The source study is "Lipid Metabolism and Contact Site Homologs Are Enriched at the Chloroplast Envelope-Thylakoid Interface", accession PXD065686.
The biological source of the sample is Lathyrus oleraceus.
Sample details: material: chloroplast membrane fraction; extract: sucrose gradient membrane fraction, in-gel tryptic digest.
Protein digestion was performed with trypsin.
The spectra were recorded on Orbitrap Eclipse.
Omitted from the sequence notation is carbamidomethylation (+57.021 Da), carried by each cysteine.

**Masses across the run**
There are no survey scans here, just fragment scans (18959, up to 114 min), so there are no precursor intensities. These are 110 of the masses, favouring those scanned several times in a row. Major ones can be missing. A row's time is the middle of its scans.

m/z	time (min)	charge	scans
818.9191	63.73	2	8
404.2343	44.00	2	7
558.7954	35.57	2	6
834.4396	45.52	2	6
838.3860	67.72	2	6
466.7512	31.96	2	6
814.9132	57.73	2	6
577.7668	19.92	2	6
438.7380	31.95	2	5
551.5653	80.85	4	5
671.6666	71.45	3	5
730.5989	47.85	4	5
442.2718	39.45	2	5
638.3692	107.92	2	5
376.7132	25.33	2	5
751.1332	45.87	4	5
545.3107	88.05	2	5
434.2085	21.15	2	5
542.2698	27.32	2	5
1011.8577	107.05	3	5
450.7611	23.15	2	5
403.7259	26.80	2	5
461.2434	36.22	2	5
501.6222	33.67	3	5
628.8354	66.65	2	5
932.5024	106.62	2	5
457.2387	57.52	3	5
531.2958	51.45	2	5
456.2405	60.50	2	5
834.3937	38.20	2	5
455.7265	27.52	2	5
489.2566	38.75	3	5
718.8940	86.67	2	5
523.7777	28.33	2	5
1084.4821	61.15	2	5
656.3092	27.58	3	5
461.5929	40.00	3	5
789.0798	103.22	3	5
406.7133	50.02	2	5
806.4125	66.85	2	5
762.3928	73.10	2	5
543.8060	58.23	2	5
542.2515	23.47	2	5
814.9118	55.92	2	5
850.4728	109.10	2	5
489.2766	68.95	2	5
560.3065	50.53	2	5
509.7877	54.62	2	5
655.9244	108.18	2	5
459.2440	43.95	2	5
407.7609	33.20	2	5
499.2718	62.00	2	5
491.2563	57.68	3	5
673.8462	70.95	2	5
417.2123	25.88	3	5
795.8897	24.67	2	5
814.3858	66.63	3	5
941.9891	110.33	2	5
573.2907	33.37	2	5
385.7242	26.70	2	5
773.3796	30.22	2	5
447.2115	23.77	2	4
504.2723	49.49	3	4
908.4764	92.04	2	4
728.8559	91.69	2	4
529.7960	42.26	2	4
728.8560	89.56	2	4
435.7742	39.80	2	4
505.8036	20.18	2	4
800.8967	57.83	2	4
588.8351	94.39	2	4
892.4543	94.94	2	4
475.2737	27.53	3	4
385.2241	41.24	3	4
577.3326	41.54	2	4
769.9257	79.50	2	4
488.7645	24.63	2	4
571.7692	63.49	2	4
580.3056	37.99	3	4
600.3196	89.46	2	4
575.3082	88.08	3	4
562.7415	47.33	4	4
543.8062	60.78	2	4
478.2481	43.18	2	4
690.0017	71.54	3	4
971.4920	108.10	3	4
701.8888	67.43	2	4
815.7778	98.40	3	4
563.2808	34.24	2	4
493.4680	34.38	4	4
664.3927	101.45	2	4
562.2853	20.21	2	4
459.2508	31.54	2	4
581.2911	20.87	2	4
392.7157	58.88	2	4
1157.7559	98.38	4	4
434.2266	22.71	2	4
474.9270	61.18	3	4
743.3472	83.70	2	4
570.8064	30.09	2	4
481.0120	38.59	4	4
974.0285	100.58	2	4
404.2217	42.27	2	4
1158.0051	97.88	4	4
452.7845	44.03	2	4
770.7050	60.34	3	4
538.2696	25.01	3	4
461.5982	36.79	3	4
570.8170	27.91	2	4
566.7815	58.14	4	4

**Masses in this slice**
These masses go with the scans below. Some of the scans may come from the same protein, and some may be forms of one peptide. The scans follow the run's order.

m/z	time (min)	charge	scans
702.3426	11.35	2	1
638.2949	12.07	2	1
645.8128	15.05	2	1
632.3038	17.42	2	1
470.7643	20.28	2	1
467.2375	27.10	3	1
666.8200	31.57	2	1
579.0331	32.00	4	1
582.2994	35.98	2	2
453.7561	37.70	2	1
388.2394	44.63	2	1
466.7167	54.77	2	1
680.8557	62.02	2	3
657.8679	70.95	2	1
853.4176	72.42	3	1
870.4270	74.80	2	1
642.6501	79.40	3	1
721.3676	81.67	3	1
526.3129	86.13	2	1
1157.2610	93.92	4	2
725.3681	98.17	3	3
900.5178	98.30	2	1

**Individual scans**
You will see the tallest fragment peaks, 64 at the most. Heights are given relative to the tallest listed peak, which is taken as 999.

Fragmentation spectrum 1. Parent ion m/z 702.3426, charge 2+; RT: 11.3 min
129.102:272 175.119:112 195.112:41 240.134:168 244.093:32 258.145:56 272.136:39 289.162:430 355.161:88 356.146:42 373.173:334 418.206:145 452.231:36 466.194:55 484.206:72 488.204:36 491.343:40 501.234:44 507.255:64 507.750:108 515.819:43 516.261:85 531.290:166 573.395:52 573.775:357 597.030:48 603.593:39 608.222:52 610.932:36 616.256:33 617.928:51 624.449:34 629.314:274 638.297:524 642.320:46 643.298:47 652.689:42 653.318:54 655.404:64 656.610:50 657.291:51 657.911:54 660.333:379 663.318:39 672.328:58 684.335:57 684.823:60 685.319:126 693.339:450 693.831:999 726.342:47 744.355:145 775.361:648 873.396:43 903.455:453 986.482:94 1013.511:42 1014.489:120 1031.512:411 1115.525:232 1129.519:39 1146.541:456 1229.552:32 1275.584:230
Fragment annotation: 175.12: y1+; 240.13: b2-H2O+; 244.09: int(DQ); 258.15: b2+; 272.14: y2-NH3+; 289.16: y2+; 355.16: b3-H2O+; 356.15: b3-NH3+; 373.17: b3+; 418.21: y3+; 452.23: y7++; 484.21: b4-NH3+; 501.23: b4+; 507.26: y8-H2O++; 507.75: y8-NH3++; 516.26: y8++; 531.29: y4+; 573.78: y9++; 638.30: y10++; 642.32: y5-H2O+; 660.33: y5+; 693.34: precursor-H2O++; 693.83: precursor-NH3++; 726.34: b6-H2O+; 744.36: b6+; 775.36: y6+; 873.40: b7+; 903.46: y7+; 986.48: b8+; 1013.51: y8-H2O+; 1014.49: y8-NH3+; 1031.51: y8+; 1115.53: b9+; 1129.52: y9-NH3+; 1146.54: y9+; 1275.58: y10+
Call: KEDQKDEIENR
Estimated probability: 99%

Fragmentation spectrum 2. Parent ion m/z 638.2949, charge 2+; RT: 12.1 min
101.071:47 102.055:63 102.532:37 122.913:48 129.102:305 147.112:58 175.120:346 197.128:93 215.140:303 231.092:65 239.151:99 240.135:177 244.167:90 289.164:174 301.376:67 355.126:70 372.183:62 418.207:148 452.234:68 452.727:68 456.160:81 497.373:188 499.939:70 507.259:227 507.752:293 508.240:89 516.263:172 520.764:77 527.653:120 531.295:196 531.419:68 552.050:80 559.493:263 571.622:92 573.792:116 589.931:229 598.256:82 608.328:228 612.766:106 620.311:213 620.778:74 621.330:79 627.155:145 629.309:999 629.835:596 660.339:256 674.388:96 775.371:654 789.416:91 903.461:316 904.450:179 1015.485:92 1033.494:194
Against scan 1, this peptide measures about 128.10 Da lighter. The peaks in common include scan 1's y2+, y3+, y4+, y5+, y6+, y7+, y7++ and y8++.
Fragment annotation: 101.07: Q immonium; 102.06: a1+; 175.12: y1+; 289.16: y2+; 355.13: b3-H2O+; 372.18: int(EIE); 418.21: y3+; 452.23: y7++; 507.26: y8-H2O++; 507.75: y8-NH3++; 516.26: y8++; 531.30: y4+; 598.26: b5-H2O+; 660.34: y5+; 775.37: y6+; 903.46: y7+
Call: EDQKDEIENR
Estimated probability: 99%

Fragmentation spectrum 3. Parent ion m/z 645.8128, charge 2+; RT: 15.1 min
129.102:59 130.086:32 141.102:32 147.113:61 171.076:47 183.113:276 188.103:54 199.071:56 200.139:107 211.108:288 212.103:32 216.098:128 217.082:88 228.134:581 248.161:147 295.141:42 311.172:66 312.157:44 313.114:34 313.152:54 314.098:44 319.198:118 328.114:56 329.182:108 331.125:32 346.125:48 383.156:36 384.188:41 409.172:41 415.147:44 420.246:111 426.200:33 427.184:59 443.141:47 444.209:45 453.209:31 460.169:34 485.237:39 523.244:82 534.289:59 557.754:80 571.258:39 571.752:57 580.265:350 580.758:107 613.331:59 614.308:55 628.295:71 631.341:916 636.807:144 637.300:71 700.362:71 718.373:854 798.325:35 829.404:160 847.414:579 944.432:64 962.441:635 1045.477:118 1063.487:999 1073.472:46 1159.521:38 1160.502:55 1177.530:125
Fragment annotation: 129.10: y1-H2O+; 130.09: y1-NH3+; 147.11: y1+; 188.10: int(NT-CO); 199.07: int(TD-H2O); 200.14: a2+; 211.11: b2-NH3+; 212.10: int(PN); 216.10: int(NT); 217.08: int(TD); 228.13: b2+; 248.16: y2+; 295.14: int(PNT-H2O); 311.17: b3-H2O+; 312.16: b3-NH3+; 313.11: int(NTD-H2O); 313.15: int(PNT); 319.20: y3+; 328.11: int(TDE-H2O); 329.18: b3+; 331.13: int(NTD); 346.13: int(TDE); 384.19: int(PNTA); 420.25: y4+; 426.20: b4-H2O+; 427.18: b4-NH3+; 444.21: b4+; 460.17: int(NTDE); 485.24: int(PNTAT); 523.24: y10-H2O++; 534.29: y5+; 580.27: y11-H2O++; 580.76: y11-NH3++; 613.33: y6-H2O+; 614.31: y6-NH3+; 631.34: y6+; 636.81: precursor-H2O++; 637.30: precursor-NH3++; 700.36: y7-H2O+; 718.37: y7+; 829.40: y8-H2O+; 847.41: y8+; 944.43: y9-H2O+; 962.44: y9+; 1045.48: y10-H2O+; 1063.49: y10+; 1159.52: y11-H2O+; 1160.50: y11-NH3+; 1177.53: y11+
Call: LNTDESPNTATK
Estimated probability: 99%

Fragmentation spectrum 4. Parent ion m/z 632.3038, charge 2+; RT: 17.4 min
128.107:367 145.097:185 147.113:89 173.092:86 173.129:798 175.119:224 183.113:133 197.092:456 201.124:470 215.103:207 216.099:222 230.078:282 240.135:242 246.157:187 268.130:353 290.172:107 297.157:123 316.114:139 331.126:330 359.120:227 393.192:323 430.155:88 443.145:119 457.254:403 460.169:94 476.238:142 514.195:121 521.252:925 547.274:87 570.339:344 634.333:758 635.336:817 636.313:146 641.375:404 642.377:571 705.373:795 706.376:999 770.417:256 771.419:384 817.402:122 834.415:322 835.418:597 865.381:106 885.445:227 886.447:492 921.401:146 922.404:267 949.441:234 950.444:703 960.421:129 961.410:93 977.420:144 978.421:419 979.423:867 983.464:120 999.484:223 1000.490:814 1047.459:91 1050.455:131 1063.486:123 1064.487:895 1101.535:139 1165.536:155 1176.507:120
Fragment annotation: 173.13: a2+; 175.12: y1+; 183.11: b2-H2O+; 201.12: b2+; 246.16: y2+; 297.16: b3-H2O+; 316.11: int(DEA); 331.13: int(TND); 359.12: int(NDE); 393.19: y3+; 430.16: int(NDEA); 457.25: y4-CH4SO+; 460.17: int(TNDE); 521.25: y4+; 570.34: y5-CH4SO+; 634.33: y5+; 641.38: y6-CH4SO+; 705.37: y6+; 770.42: y7-CH4SO+; 834.42: y7+; 885.45: y8-CH4SO+; 949.44: y8+; 999.48: y9-CH4SO+; 1063.49: y9+
Call: VTNDEAIQM[Oxidation]AR
Estimated probability: 99%

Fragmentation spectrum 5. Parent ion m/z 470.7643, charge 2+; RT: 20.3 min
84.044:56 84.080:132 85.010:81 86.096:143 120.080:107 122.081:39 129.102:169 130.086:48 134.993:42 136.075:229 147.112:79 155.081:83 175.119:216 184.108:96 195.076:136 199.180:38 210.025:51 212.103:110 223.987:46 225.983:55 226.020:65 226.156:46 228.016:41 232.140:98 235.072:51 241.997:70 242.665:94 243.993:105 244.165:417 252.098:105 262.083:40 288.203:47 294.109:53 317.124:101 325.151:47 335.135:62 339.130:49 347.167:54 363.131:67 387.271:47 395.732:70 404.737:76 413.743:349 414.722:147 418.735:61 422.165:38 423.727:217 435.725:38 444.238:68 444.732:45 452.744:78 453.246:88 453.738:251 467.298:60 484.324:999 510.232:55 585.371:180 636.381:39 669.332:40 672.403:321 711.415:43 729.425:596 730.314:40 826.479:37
Fragment annotation: 86.10: L/I immonium; 155.08: int(PG); 175.12: y1+; 184.11: a2+; 195.08: b2-NH3+; 212.10: b2+; 242.67: y4++; 252.10: b3-NH3+; 288.20: y2+; 339.13: b4-NH3+; 387.27: y3+; 404.74: y8-H2O++; 413.74: y8++; 467.30: y4-NH3+; 484.32: y4+; 585.37: y5+; 672.40: y6+; 711.42: y7-H2O+; 729.43: y7+; 826.48: y8+
Call: NPGSTPVLR
Estimated probability: 99%

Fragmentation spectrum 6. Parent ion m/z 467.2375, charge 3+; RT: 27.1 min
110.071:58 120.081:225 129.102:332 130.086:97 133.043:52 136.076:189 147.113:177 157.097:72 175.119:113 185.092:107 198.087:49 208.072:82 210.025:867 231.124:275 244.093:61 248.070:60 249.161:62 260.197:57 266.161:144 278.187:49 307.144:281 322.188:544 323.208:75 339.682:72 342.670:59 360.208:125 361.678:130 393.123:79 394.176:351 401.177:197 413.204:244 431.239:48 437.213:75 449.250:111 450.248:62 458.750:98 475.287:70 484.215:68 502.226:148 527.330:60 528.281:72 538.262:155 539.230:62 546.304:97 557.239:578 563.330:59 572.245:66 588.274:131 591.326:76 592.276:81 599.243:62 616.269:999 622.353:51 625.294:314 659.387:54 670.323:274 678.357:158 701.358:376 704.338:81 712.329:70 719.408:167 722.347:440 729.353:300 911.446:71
Fragment annotation: 110.07: H immonium; 120.08: F immonium; 175.12: y1+; 266.16: b2+; 322.19: y2+; 339.68: b6++; 361.68: y6++; 413.20: int(PSID); 437.21: y3+; 450.25: b4+; 538.26: y4+; 546.30: b5-NH3+; 563.33: b5+; 625.29: y5+; 678.36: b6+; 704.34: y6-H2O+; 722.35: y6+
Call: KHPSIDPSTDFR
Estimated probability: 99%
Another precursor seems to contribute: REDTNILYSCK, 3+, precursor 466.89. Ions: 147.11: y1+; 307.14: y2+; 394.18: y3+; 401.18: b3+; 502.23: b4+; 557.24: y4+; 616.27: b5+; 670.32: y5+; 729.35: b6+

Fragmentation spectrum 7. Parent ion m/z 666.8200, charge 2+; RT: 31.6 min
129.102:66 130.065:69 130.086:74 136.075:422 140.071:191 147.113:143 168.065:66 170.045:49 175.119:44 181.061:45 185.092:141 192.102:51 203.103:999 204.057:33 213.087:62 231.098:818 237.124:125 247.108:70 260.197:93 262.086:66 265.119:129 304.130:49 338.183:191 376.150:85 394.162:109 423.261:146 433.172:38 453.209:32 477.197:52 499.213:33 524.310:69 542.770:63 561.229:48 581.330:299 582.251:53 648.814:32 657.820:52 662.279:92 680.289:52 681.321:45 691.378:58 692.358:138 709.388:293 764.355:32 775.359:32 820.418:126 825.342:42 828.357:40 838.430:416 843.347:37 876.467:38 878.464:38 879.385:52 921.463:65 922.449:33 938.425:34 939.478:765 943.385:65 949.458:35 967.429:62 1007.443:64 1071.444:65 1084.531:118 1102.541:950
Fragment annotation: 129.10: y1-H2O+; 130.09: y1-NH3+; 136.08: Y immonium; 147.11: y1+; 203.10: a2+; 213.09: b2-H2O+; 231.10: b2+; 237.12: int(YT-CO); 247.11: int(YT-H2O); 260.20: y2+; 265.12: int(YT); 376.15: b3-H2O+; 394.16: b3+; 423.26: y3+; 477.20: b4-H2O+; 524.31: y4+; 542.77: y9-H2O++; 581.33: y5+; 657.82: precursor-H2O++; 691.38: y6-H2O+; 692.36: y6-NH3+; 709.39: y6+; 820.42: y7-H2O+; 838.43: y7+; 921.46: y8-H2O+; 922.45: y8-NH3+; 939.48: y8+; 1084.53: y9-H2O+; 1102.54: y9+
Call: TEYTEQGTYIK
Estimated probability: 99%

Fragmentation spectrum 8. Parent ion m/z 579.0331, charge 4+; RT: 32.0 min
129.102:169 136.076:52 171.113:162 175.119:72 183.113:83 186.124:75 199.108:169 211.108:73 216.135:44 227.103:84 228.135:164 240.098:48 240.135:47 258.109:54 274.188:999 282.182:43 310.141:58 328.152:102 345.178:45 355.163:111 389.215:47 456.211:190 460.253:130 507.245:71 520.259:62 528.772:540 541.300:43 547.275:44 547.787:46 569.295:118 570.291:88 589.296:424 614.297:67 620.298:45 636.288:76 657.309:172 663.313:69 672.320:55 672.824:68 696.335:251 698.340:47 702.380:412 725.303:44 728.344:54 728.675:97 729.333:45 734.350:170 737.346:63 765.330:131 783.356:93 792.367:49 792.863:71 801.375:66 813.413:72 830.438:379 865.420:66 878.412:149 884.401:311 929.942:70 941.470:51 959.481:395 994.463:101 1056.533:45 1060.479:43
Fragment annotation: 129.10: y1-H2O+; 136.08: Y immonium; 211.11: b2-NH3+; 228.14: b2+; 345.18: y3-H2O+; 507.25: y5+; 520.26: b9-H2O++; 547.28: y10++; 620.30: y11-NH3++; 636.29: y6+; 663.31: y12-H2O++; 672.32: y12++; 672.82: y12++ iso1; 765.33: y7+; 792.37: y14-NH3++; 792.86: y14-NH3++ iso1; 878.41: y8+
Call: LNVEEKQESYSKLEESGSEK
Estimated probability: 90%
Another precursor seems to contribute: TPEQIEADVR, 2+, precursor 579.29. Ions: 175.12: y1+; 199.11: b2+; 274.19: y2+; 328.15: b3+; 389.22: y3+; 456.21: b4+; 460.25: y4+; 569.30: b5+; 589.30: y5+; 698.34: b6+; 702.38: y6+; 830.44: y7+; 884.40: b8+; 959.48: y8+; 1056.53: y9+

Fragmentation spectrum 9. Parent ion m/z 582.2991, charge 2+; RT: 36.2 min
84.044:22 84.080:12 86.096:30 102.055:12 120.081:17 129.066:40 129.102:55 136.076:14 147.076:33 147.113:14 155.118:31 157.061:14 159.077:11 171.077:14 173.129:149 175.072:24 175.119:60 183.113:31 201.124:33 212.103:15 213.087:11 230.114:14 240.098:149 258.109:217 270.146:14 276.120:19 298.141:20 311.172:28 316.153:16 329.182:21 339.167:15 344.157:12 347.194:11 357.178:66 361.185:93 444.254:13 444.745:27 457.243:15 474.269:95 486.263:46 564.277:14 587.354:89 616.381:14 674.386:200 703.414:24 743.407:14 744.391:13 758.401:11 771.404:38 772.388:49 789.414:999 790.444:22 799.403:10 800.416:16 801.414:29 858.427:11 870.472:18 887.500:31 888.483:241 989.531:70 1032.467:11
Fragment annotation: -
Call: no confident match

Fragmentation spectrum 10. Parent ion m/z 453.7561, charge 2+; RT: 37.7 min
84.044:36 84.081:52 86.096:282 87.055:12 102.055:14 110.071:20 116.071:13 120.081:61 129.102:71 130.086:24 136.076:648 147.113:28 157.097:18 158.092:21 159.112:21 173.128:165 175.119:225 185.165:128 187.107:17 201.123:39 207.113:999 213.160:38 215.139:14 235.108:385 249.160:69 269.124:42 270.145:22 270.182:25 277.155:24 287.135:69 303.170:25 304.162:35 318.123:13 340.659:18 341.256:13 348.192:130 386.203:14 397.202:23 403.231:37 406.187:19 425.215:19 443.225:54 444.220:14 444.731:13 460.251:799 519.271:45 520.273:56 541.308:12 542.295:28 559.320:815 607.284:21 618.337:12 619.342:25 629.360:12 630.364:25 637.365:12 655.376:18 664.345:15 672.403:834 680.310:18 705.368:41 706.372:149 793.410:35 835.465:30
Fragment annotation: 84.04: E-H2O immonium; 86.10: L/I immonium; 102.06: E immonium; 129.10: int(VG-CO); 136.08: Y immonium; 157.10: int(VG); 158.09: y1-NH3+; 175.12: y1+; 185.17: int(LV-CO); 207.11: a2+; 213.16: int(LV); 235.11: b2+; 249.16: int(YL-CO); 270.18: int(LVG); 277.16: int(YL); 287.14: y2-NH3+; 304.16: y2+; 348.19: b3+; 386.20: y3-NH3+; 403.23: y3+; 443.23: y4-NH3+; 460.25: y4+; 541.31: y5-H2O+; 542.30: y5-NH3+; 559.32: y5+; 655.38: y6-NH3+; 672.40: y6+; 835.47: y7+
Call: AYLVGVER
Estimated probability: 99%

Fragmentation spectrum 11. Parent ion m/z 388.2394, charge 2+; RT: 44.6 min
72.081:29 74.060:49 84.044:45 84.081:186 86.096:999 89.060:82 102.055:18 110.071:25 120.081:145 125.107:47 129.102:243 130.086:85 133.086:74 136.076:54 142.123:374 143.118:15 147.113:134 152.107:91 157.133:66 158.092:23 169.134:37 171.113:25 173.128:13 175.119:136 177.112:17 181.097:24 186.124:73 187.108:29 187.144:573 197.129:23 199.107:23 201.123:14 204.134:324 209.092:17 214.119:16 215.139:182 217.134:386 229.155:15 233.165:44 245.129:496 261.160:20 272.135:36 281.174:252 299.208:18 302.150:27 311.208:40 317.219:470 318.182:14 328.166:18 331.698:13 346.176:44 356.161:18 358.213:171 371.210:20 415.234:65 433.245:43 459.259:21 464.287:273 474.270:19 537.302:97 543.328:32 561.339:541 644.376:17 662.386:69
Fragment annotation: 74.06: T immonium; 84.08: K-NH3 immonium; 86.10: L/I immonium; 120.08: F immonium; 129.10: y1-H2O+; 130.09: y1-NH3+; 143.12: int(LG-CO); 147.11: y1+; 171.11: int(LG); 181.10: int(TP-H2O); 186.12: y2-H2O+; 187.11: y2-NH3+; 187.14: a2+; 197.13: b2-H2O+; 199.11: int(TP); 204.13: y2+; 215.14: b2+; 217.13: int(PF-CO); 233.17: int(FL-CO); 245.13: int(PF); 261.16: int(FL); 281.17: y5++; 299.21: y3-H2O+; 317.22: y3+; 318.18: int(FLG); 328.17: int(TPF-H2O); 331.70: y6++; 346.18: int(TPF); 358.21: int(PFL); 415.23: int(PFLG); 459.26: b4+; 464.29: y4+; 561.34: y5+; 644.38: y6-H2O+; 662.39: y6+
Call: ITPFLGK
Estimated probability: 95%

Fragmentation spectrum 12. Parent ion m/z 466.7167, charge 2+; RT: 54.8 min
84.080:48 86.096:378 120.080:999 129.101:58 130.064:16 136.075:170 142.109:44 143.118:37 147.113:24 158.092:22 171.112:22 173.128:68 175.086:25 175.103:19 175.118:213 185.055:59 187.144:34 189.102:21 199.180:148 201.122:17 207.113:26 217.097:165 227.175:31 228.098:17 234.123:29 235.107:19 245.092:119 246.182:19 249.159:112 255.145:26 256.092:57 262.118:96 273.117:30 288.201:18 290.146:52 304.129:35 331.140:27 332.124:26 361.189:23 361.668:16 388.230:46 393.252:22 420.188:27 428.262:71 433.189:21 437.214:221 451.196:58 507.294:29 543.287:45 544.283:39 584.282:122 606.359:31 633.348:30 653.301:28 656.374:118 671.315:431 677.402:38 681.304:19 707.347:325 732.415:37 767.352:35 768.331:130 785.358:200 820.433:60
Fragment annotation: 120.08: F immonium; 158.09: y1-NH3+; 175.12: y1+; 207.11: int(SF-CO); 217.10: int(SF-H2O); 234.12: a2+; 235.11: int(SF); 245.09: b2-NH3+; 262.12: b2+; 273.12: y2-NH3+; 290.15: y2+; 331.14: b3-H2O+; 332.12: b3-NH3+; 420.19: y3-NH3+; 437.21: y3+; 584.28: y4+; 653.30: y5-H2O+; 671.32: y5+; 767.35: y6-H2O+; 768.33: y6-NH3+; 785.36: y6+
Call: FNSFFDR
Estimated probability: 99%

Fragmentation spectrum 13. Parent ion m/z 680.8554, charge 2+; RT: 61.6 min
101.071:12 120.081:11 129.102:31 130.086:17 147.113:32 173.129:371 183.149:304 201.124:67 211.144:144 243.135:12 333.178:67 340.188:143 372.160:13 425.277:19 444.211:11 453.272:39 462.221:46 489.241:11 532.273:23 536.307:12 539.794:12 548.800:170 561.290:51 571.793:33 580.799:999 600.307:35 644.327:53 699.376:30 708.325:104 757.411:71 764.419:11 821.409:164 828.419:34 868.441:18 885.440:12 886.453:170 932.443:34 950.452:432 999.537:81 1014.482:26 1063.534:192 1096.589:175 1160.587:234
Fragment annotation: 129.10: y1-H2O+; 130.09: y1-NH3+; 147.11: y1+; 173.13: a2+; 183.15: int(PL-CO); 201.12: b2+; 211.14: int(PL); 243.14: int(LE); 333.18: y3+; 340.19: int(PLE); 444.21: y4-H2O+; 453.27: int(PLEI); 462.22: y4+; 489.24: int(EIM[Oxidation]V); 532.27: y9++; 548.80: y10-CH4SO++; 561.29: y5+; 571.79: y10-H2O++; 580.80: y10++; 600.31: int(PLEIM[Oxidation]); 644.33: y6-CH4SO+; 699.38: int(PLEIM[Oxidation]V); 708.33: y6+; 757.41: y7-CH4SO+; 821.41: y7+; 886.45: y8-CH4SO+; 932.44: y8-H2O+; 950.45: y8+; 999.54: y9-CH4SO+; 1063.53: y9+; 1096.59: y10-CH4SO+; 1160.59: y10+
Call: TVPLEIM[Oxidation]VEGEK
Estimated probability: 99%

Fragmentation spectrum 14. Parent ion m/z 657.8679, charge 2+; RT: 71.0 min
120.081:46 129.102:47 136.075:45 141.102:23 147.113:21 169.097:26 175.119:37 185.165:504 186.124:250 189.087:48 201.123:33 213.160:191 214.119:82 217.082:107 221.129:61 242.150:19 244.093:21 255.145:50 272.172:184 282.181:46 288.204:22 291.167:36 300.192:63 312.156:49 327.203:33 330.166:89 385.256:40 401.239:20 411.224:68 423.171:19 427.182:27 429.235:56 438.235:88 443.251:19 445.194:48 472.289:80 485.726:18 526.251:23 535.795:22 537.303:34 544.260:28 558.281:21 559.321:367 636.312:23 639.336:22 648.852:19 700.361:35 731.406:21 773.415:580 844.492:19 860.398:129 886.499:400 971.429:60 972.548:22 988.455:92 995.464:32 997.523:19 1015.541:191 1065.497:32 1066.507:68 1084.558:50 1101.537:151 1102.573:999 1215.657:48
Fragment annotation: 175.12: y1+; 185.17: a2+; 189.09: int(SE-CO); 201.12: int(LS); 213.16: b2+; 217.08: int(SE); 255.15: y2-NH3+; 272.17: y2+; 282.18: b3-H2O+; 300.19: b3+; 312.16: int(LSE-H2O); 330.17: int(LSE); 385.26: y3+; 401.24: a4+; 411.22: b4-H2O+; 429.24: b4+; 443.25: int(LSEL); 445.19: int(SELD); 472.29: y4+; 559.32: y5+; 639.34: b6-H2O+; 773.42: y7+; 886.50: y8+; 997.52: y9-H2O+; 1015.54: y9+; 1084.56: y10-H2O+; 1102.57: y10+; 1215.66: y11+
Call: VLSELDVSSIPR
Estimated probability: 99%

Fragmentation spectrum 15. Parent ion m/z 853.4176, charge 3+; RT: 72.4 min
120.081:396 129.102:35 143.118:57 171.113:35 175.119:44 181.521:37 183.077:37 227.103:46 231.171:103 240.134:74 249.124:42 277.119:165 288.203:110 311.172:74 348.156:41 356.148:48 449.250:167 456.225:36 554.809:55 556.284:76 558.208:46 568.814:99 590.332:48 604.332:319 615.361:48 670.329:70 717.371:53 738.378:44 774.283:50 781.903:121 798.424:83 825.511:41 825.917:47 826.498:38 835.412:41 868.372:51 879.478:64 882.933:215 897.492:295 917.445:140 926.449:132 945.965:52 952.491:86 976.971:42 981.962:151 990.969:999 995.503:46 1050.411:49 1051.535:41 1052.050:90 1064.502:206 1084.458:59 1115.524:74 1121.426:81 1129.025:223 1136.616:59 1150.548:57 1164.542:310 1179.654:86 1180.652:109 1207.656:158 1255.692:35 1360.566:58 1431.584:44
Fragment annotation: -
Call: not identified

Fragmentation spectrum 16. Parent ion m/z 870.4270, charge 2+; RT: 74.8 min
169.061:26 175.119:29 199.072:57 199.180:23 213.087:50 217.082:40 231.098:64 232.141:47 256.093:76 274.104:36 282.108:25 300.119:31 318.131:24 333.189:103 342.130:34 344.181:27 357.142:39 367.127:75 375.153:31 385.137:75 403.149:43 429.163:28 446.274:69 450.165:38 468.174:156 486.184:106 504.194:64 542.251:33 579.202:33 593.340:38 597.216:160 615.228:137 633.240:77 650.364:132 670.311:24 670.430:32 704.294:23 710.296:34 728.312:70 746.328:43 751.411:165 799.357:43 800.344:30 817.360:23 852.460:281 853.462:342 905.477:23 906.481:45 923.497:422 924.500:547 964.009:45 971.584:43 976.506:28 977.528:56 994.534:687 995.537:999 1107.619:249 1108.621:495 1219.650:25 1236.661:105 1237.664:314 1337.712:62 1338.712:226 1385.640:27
Fragment annotation: 169.06: b2-H2O+; 175.12: y1+; 199.07: int(SE-H2O); 213.09: int(ET-H2O); 217.08: int(SE); 231.10: int(ET); 232.14: y2+; 256.09: b3-H2O+; 274.10: b3+; 300.12: int(SET-H2O); 318.13: int(SET); 333.19: y3+; 344.18: int(TEI); 375.15: a4+; 385.14: b4-H2O+; 403.15: b4+; 446.27: y4+; 486.18: b5-H2O+; 504.19: b5+; 593.34: y5+; 615.23: b6-H2O+; 633.24: b6+; 650.36: y6+; 728.31: b7-H2O+; 746.33: b7+; 751.41: y7+; 817.36: b8+; 852.46: y8+; 923.50: y9+; 994.53: y10+; 1107.62: y11+; 1236.66: y12+; 1337.71: y13+
Call: EGSETEIAATTGFITGR
Estimated probability: 99%

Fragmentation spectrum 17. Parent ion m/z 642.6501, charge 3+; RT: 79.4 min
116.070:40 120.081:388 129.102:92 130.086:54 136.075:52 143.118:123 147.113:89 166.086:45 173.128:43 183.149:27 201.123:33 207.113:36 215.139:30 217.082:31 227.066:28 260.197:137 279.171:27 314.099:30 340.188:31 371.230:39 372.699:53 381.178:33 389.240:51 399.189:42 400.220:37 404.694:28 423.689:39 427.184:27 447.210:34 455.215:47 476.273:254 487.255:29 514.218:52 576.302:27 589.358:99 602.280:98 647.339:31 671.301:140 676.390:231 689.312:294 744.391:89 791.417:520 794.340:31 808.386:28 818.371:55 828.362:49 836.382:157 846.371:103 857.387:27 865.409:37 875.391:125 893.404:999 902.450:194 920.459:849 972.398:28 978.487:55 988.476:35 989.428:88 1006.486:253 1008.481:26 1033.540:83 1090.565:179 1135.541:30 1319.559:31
Fragment annotation: 120.08: F immonium; 129.10: y1-H2O+; 130.09: y1-NH3+; 147.11: y1+; 173.13: int(SL-CO); 201.12: int(SL); 217.08: int(SE); 260.20: y2+; 371.23: y3-H2O+; 389.24: y3+; 400.22: b4+; 447.21: b9++; 476.27: y4+; 487.26: b5+; 589.36: y5+; 602.28: b6+; 671.30: b7-H2O+; 676.39: y6+; 689.31: b7+; 791.42: y7+; 808.39: a8+; 818.37: b8-H2O+; 836.38: b8+; 865.41: a9+; 875.39: b9-H2O+; 893.40: b9+; 902.45: y8-H2O+; 920.46: y8+; 978.49: a10+; 988.48: b10-H2O+; 1006.49: b10+; 1033.54: y9+; 1090.57: y10+
Call: KGDVSDSFGIEDSLSELK
Estimated probability: 99%

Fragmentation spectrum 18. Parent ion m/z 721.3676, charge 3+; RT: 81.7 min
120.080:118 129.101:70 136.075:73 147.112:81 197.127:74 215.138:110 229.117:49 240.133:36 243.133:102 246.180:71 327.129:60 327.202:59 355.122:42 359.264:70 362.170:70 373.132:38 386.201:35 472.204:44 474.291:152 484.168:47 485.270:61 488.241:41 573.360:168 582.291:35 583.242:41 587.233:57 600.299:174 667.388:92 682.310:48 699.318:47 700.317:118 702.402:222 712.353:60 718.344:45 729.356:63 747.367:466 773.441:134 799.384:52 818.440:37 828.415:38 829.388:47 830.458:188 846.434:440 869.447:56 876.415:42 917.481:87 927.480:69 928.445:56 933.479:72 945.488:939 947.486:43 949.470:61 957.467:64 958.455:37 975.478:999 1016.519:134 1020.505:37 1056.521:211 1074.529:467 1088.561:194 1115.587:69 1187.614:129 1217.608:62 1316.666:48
Fragment annotation: 120.08: F immonium; 129.10: y1-H2O+; 147.11: y1+; 215.14: int(EL-CO); 229.12: int(VE); 240.13: b2-H2O+; 243.13: int(EL); 246.18: y2+; 359.26: y3+; 362.17: int(VDF); 373.13: int(EN[Deamidated]GA); 386.20: b3+; 472.20: int(EQVD); 474.29: y4+; 485.27: b4+; 488.24: b8++; 573.36: y5+; 582.29: b5-H2O+; 600.30: b5+; 702.40: y6+; 729.36: b6-H2O+; 747.37: b6+; 773.44: y7+; 818.44: a7+; 830.46: y8+; 846.43: b7+; 927.48: y9-H2O+; 945.49: y9+; 947.49: a8+; 957.47: b8-H2O+; 958.46: b8-NH3+; 975.48: b8+; 1056.52: y10-H2O+; 1074.53: y10+; 1088.56: b9+; 1187.61: y11+; 1217.61: b10+; 1316.67: y12+
Call: KEQVDFVELEN[Deamidated]GAEVDLVK
Estimated probability: 99%

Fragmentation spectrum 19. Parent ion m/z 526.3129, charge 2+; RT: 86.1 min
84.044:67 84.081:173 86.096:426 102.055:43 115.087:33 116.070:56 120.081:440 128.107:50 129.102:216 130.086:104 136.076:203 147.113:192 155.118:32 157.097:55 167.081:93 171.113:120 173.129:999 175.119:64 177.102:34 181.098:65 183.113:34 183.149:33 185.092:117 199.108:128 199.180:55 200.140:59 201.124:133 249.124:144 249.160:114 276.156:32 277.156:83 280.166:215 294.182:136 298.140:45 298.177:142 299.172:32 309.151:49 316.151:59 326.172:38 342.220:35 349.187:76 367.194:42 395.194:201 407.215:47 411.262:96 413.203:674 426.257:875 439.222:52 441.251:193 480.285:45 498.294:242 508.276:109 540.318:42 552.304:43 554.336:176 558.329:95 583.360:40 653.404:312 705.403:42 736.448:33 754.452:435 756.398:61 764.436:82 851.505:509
Fragment annotation: 84.08: K-NH3 immonium; 86.10: L/I immonium; 120.08: F immonium; 129.10: y1-H2O+; 130.09: y1-NH3+; 147.11: y1+; 171.11: int(PT-CO); 173.13: a2+; 181.10: int(PT-H2O); 183.11: b2-H2O+; 199.11: int(PT); 201.12: b2+; 277.16: y2-NH3+; 280.17: b3-H2O+; 294.18: y2+; 298.18: b3+; 411.26: int(IPTV); 426.26: y7++; 441.25: y3+; 480.29: b5-H2O+; 498.29: b5+; 554.34: y4+; 558.33: int(PTVLF); 653.40: y5+; 705.40: int(PTVLFF); 736.45: y6-H2O+; 754.45: y6+; 851.51: y7+
Call: SIPTVLFFK
Estimated probability: 90%
Alternative assignments: SIPTVIFFK 10%
These differ only by I and L, which have the same mass.

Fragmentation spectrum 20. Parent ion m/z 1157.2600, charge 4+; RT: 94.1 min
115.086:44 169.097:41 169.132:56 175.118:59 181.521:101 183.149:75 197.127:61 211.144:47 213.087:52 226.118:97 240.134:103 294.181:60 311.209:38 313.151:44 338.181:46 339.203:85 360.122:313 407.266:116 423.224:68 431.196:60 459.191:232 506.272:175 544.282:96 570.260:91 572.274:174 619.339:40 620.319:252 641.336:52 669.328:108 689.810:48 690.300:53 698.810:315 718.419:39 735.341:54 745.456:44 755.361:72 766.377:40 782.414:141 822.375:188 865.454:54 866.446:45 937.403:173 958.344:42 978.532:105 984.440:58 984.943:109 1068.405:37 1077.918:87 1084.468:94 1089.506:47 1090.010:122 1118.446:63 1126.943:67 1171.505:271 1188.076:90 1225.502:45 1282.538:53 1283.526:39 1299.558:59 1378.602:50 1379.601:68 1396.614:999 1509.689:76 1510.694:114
Fragment annotation: -
Call: not identified

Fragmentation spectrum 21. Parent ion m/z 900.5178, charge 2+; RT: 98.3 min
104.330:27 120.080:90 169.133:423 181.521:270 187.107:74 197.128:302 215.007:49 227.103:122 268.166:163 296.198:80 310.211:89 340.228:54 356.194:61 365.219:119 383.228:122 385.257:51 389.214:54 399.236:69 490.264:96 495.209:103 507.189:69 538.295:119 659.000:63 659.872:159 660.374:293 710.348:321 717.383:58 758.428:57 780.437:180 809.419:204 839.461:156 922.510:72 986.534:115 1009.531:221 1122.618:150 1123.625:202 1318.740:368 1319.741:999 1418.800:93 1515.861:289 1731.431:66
Fragment annotation: 187.11: b2+; 268.17: b3-H2O+; 296.20: int(VPV); 310.21: int(PVI); 365.22: b4-H2O+; 383.23: b4+; 389.21: y4+; 490.26: y5+; 659.87: y13++; 710.35: y7+; 809.42: y8+; 922.51: y9+; 1009.53: y10+; 1122.62: y11+; 1123.63: y11+ iso1; 1318.74: y13+
Call: VSVPVPVISLVGYTNAGK
Estimated probability: 99%

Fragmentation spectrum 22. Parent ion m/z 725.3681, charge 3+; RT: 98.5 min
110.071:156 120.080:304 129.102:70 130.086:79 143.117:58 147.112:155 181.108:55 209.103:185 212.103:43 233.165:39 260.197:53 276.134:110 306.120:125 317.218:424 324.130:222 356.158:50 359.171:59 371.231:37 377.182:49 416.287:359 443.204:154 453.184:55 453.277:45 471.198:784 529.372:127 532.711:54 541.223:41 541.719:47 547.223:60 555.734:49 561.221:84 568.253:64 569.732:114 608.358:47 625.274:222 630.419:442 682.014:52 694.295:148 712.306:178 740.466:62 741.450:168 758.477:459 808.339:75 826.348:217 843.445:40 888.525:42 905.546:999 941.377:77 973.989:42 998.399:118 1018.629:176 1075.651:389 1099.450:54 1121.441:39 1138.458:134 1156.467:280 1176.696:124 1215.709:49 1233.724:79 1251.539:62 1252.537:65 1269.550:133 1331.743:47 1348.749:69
Fragment annotation: -
Call: not identified

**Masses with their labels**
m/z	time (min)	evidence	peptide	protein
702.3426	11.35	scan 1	KEDQKDEIENR	ycf1
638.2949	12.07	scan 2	EDQKDEIENR	ycf1
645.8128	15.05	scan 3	LNTDESPNTATK	Thioredoxin M-type, chloroplastic (P48384)
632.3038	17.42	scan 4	VTNDEAIQM[Oxidation]AR	Cysteine synthase (A0A9D5B2F3)
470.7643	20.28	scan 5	NPGSTPVLR	Peroxisomal membrane protein PMP30B (A0A9D4ZXN0)
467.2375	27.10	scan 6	KHPSIDPSTDFR	ycf1
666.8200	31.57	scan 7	TEYTEQGTYIK	Hflx-type G domain-containing protein (A0A9D4VZB2)
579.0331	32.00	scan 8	LNVEEKQESYSKLEESGSEK	FAX1
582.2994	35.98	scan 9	unlabelled	-
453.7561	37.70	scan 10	AYLVGVER	Hflx-type G domain-containing protein (A0A9D4VZB2)
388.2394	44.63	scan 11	ITPFLGK	DUF3598 domain-containing protein (A0A9D5GVJ3)
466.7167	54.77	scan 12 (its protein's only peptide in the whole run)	FNSFFDR	ndhF (rests on one peptide)
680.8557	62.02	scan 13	TVPLEIM[Oxidation]VEGEK	peptidylprolyl isomerase (A0A9D5BF26)
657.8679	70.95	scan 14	VLSELDVSSIPR	Hflx-type G domain-containing protein (A0A9D4VZB2)
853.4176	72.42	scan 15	unlabelled	-
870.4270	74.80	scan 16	EGSETEIAATTGFITGR	ycf1
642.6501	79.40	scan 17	KGDVSDSFGIEDSLSELK	Hflx-type G domain-containing protein (A0A9D4VZB2)
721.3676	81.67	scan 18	KEQVDFVELEN[Deamidated]GAEVDLVK	ycf1
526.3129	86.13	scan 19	SIPTVLFFK	Thioredoxin M-type, chloroplastic (P48384)
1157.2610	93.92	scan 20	unlabelled	-
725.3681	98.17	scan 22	unlabelled	-
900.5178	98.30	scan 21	VSVPVPVISLVGYTNAGK	Hflx-type G domain-containing protein (A0A9D4VZB2)

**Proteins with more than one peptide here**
- Scans 1, 2, 6, 16 and 18: 5 peptides of Protein TIC 214 (ycf1, A0A0F6NG81). These scans cover residues 53-69, 664-675, 759-769 and 1290-1308 of its 1720 residues.
- Scans 3 and 19: 2 peptides of Thioredoxin M-type, chloroplastic (P48384). These scans cover residues 123-134 and 139-147 of its 172 residues.
- Scans 7, 10, 14, 17 and 21: 5 peptides of Hflx-type G domain-containing protein (KIW84_060161, A0A9D4VZB2). These scans cover residues 126-151, 314-331, 422-433 and 512-522 of its 544 residues.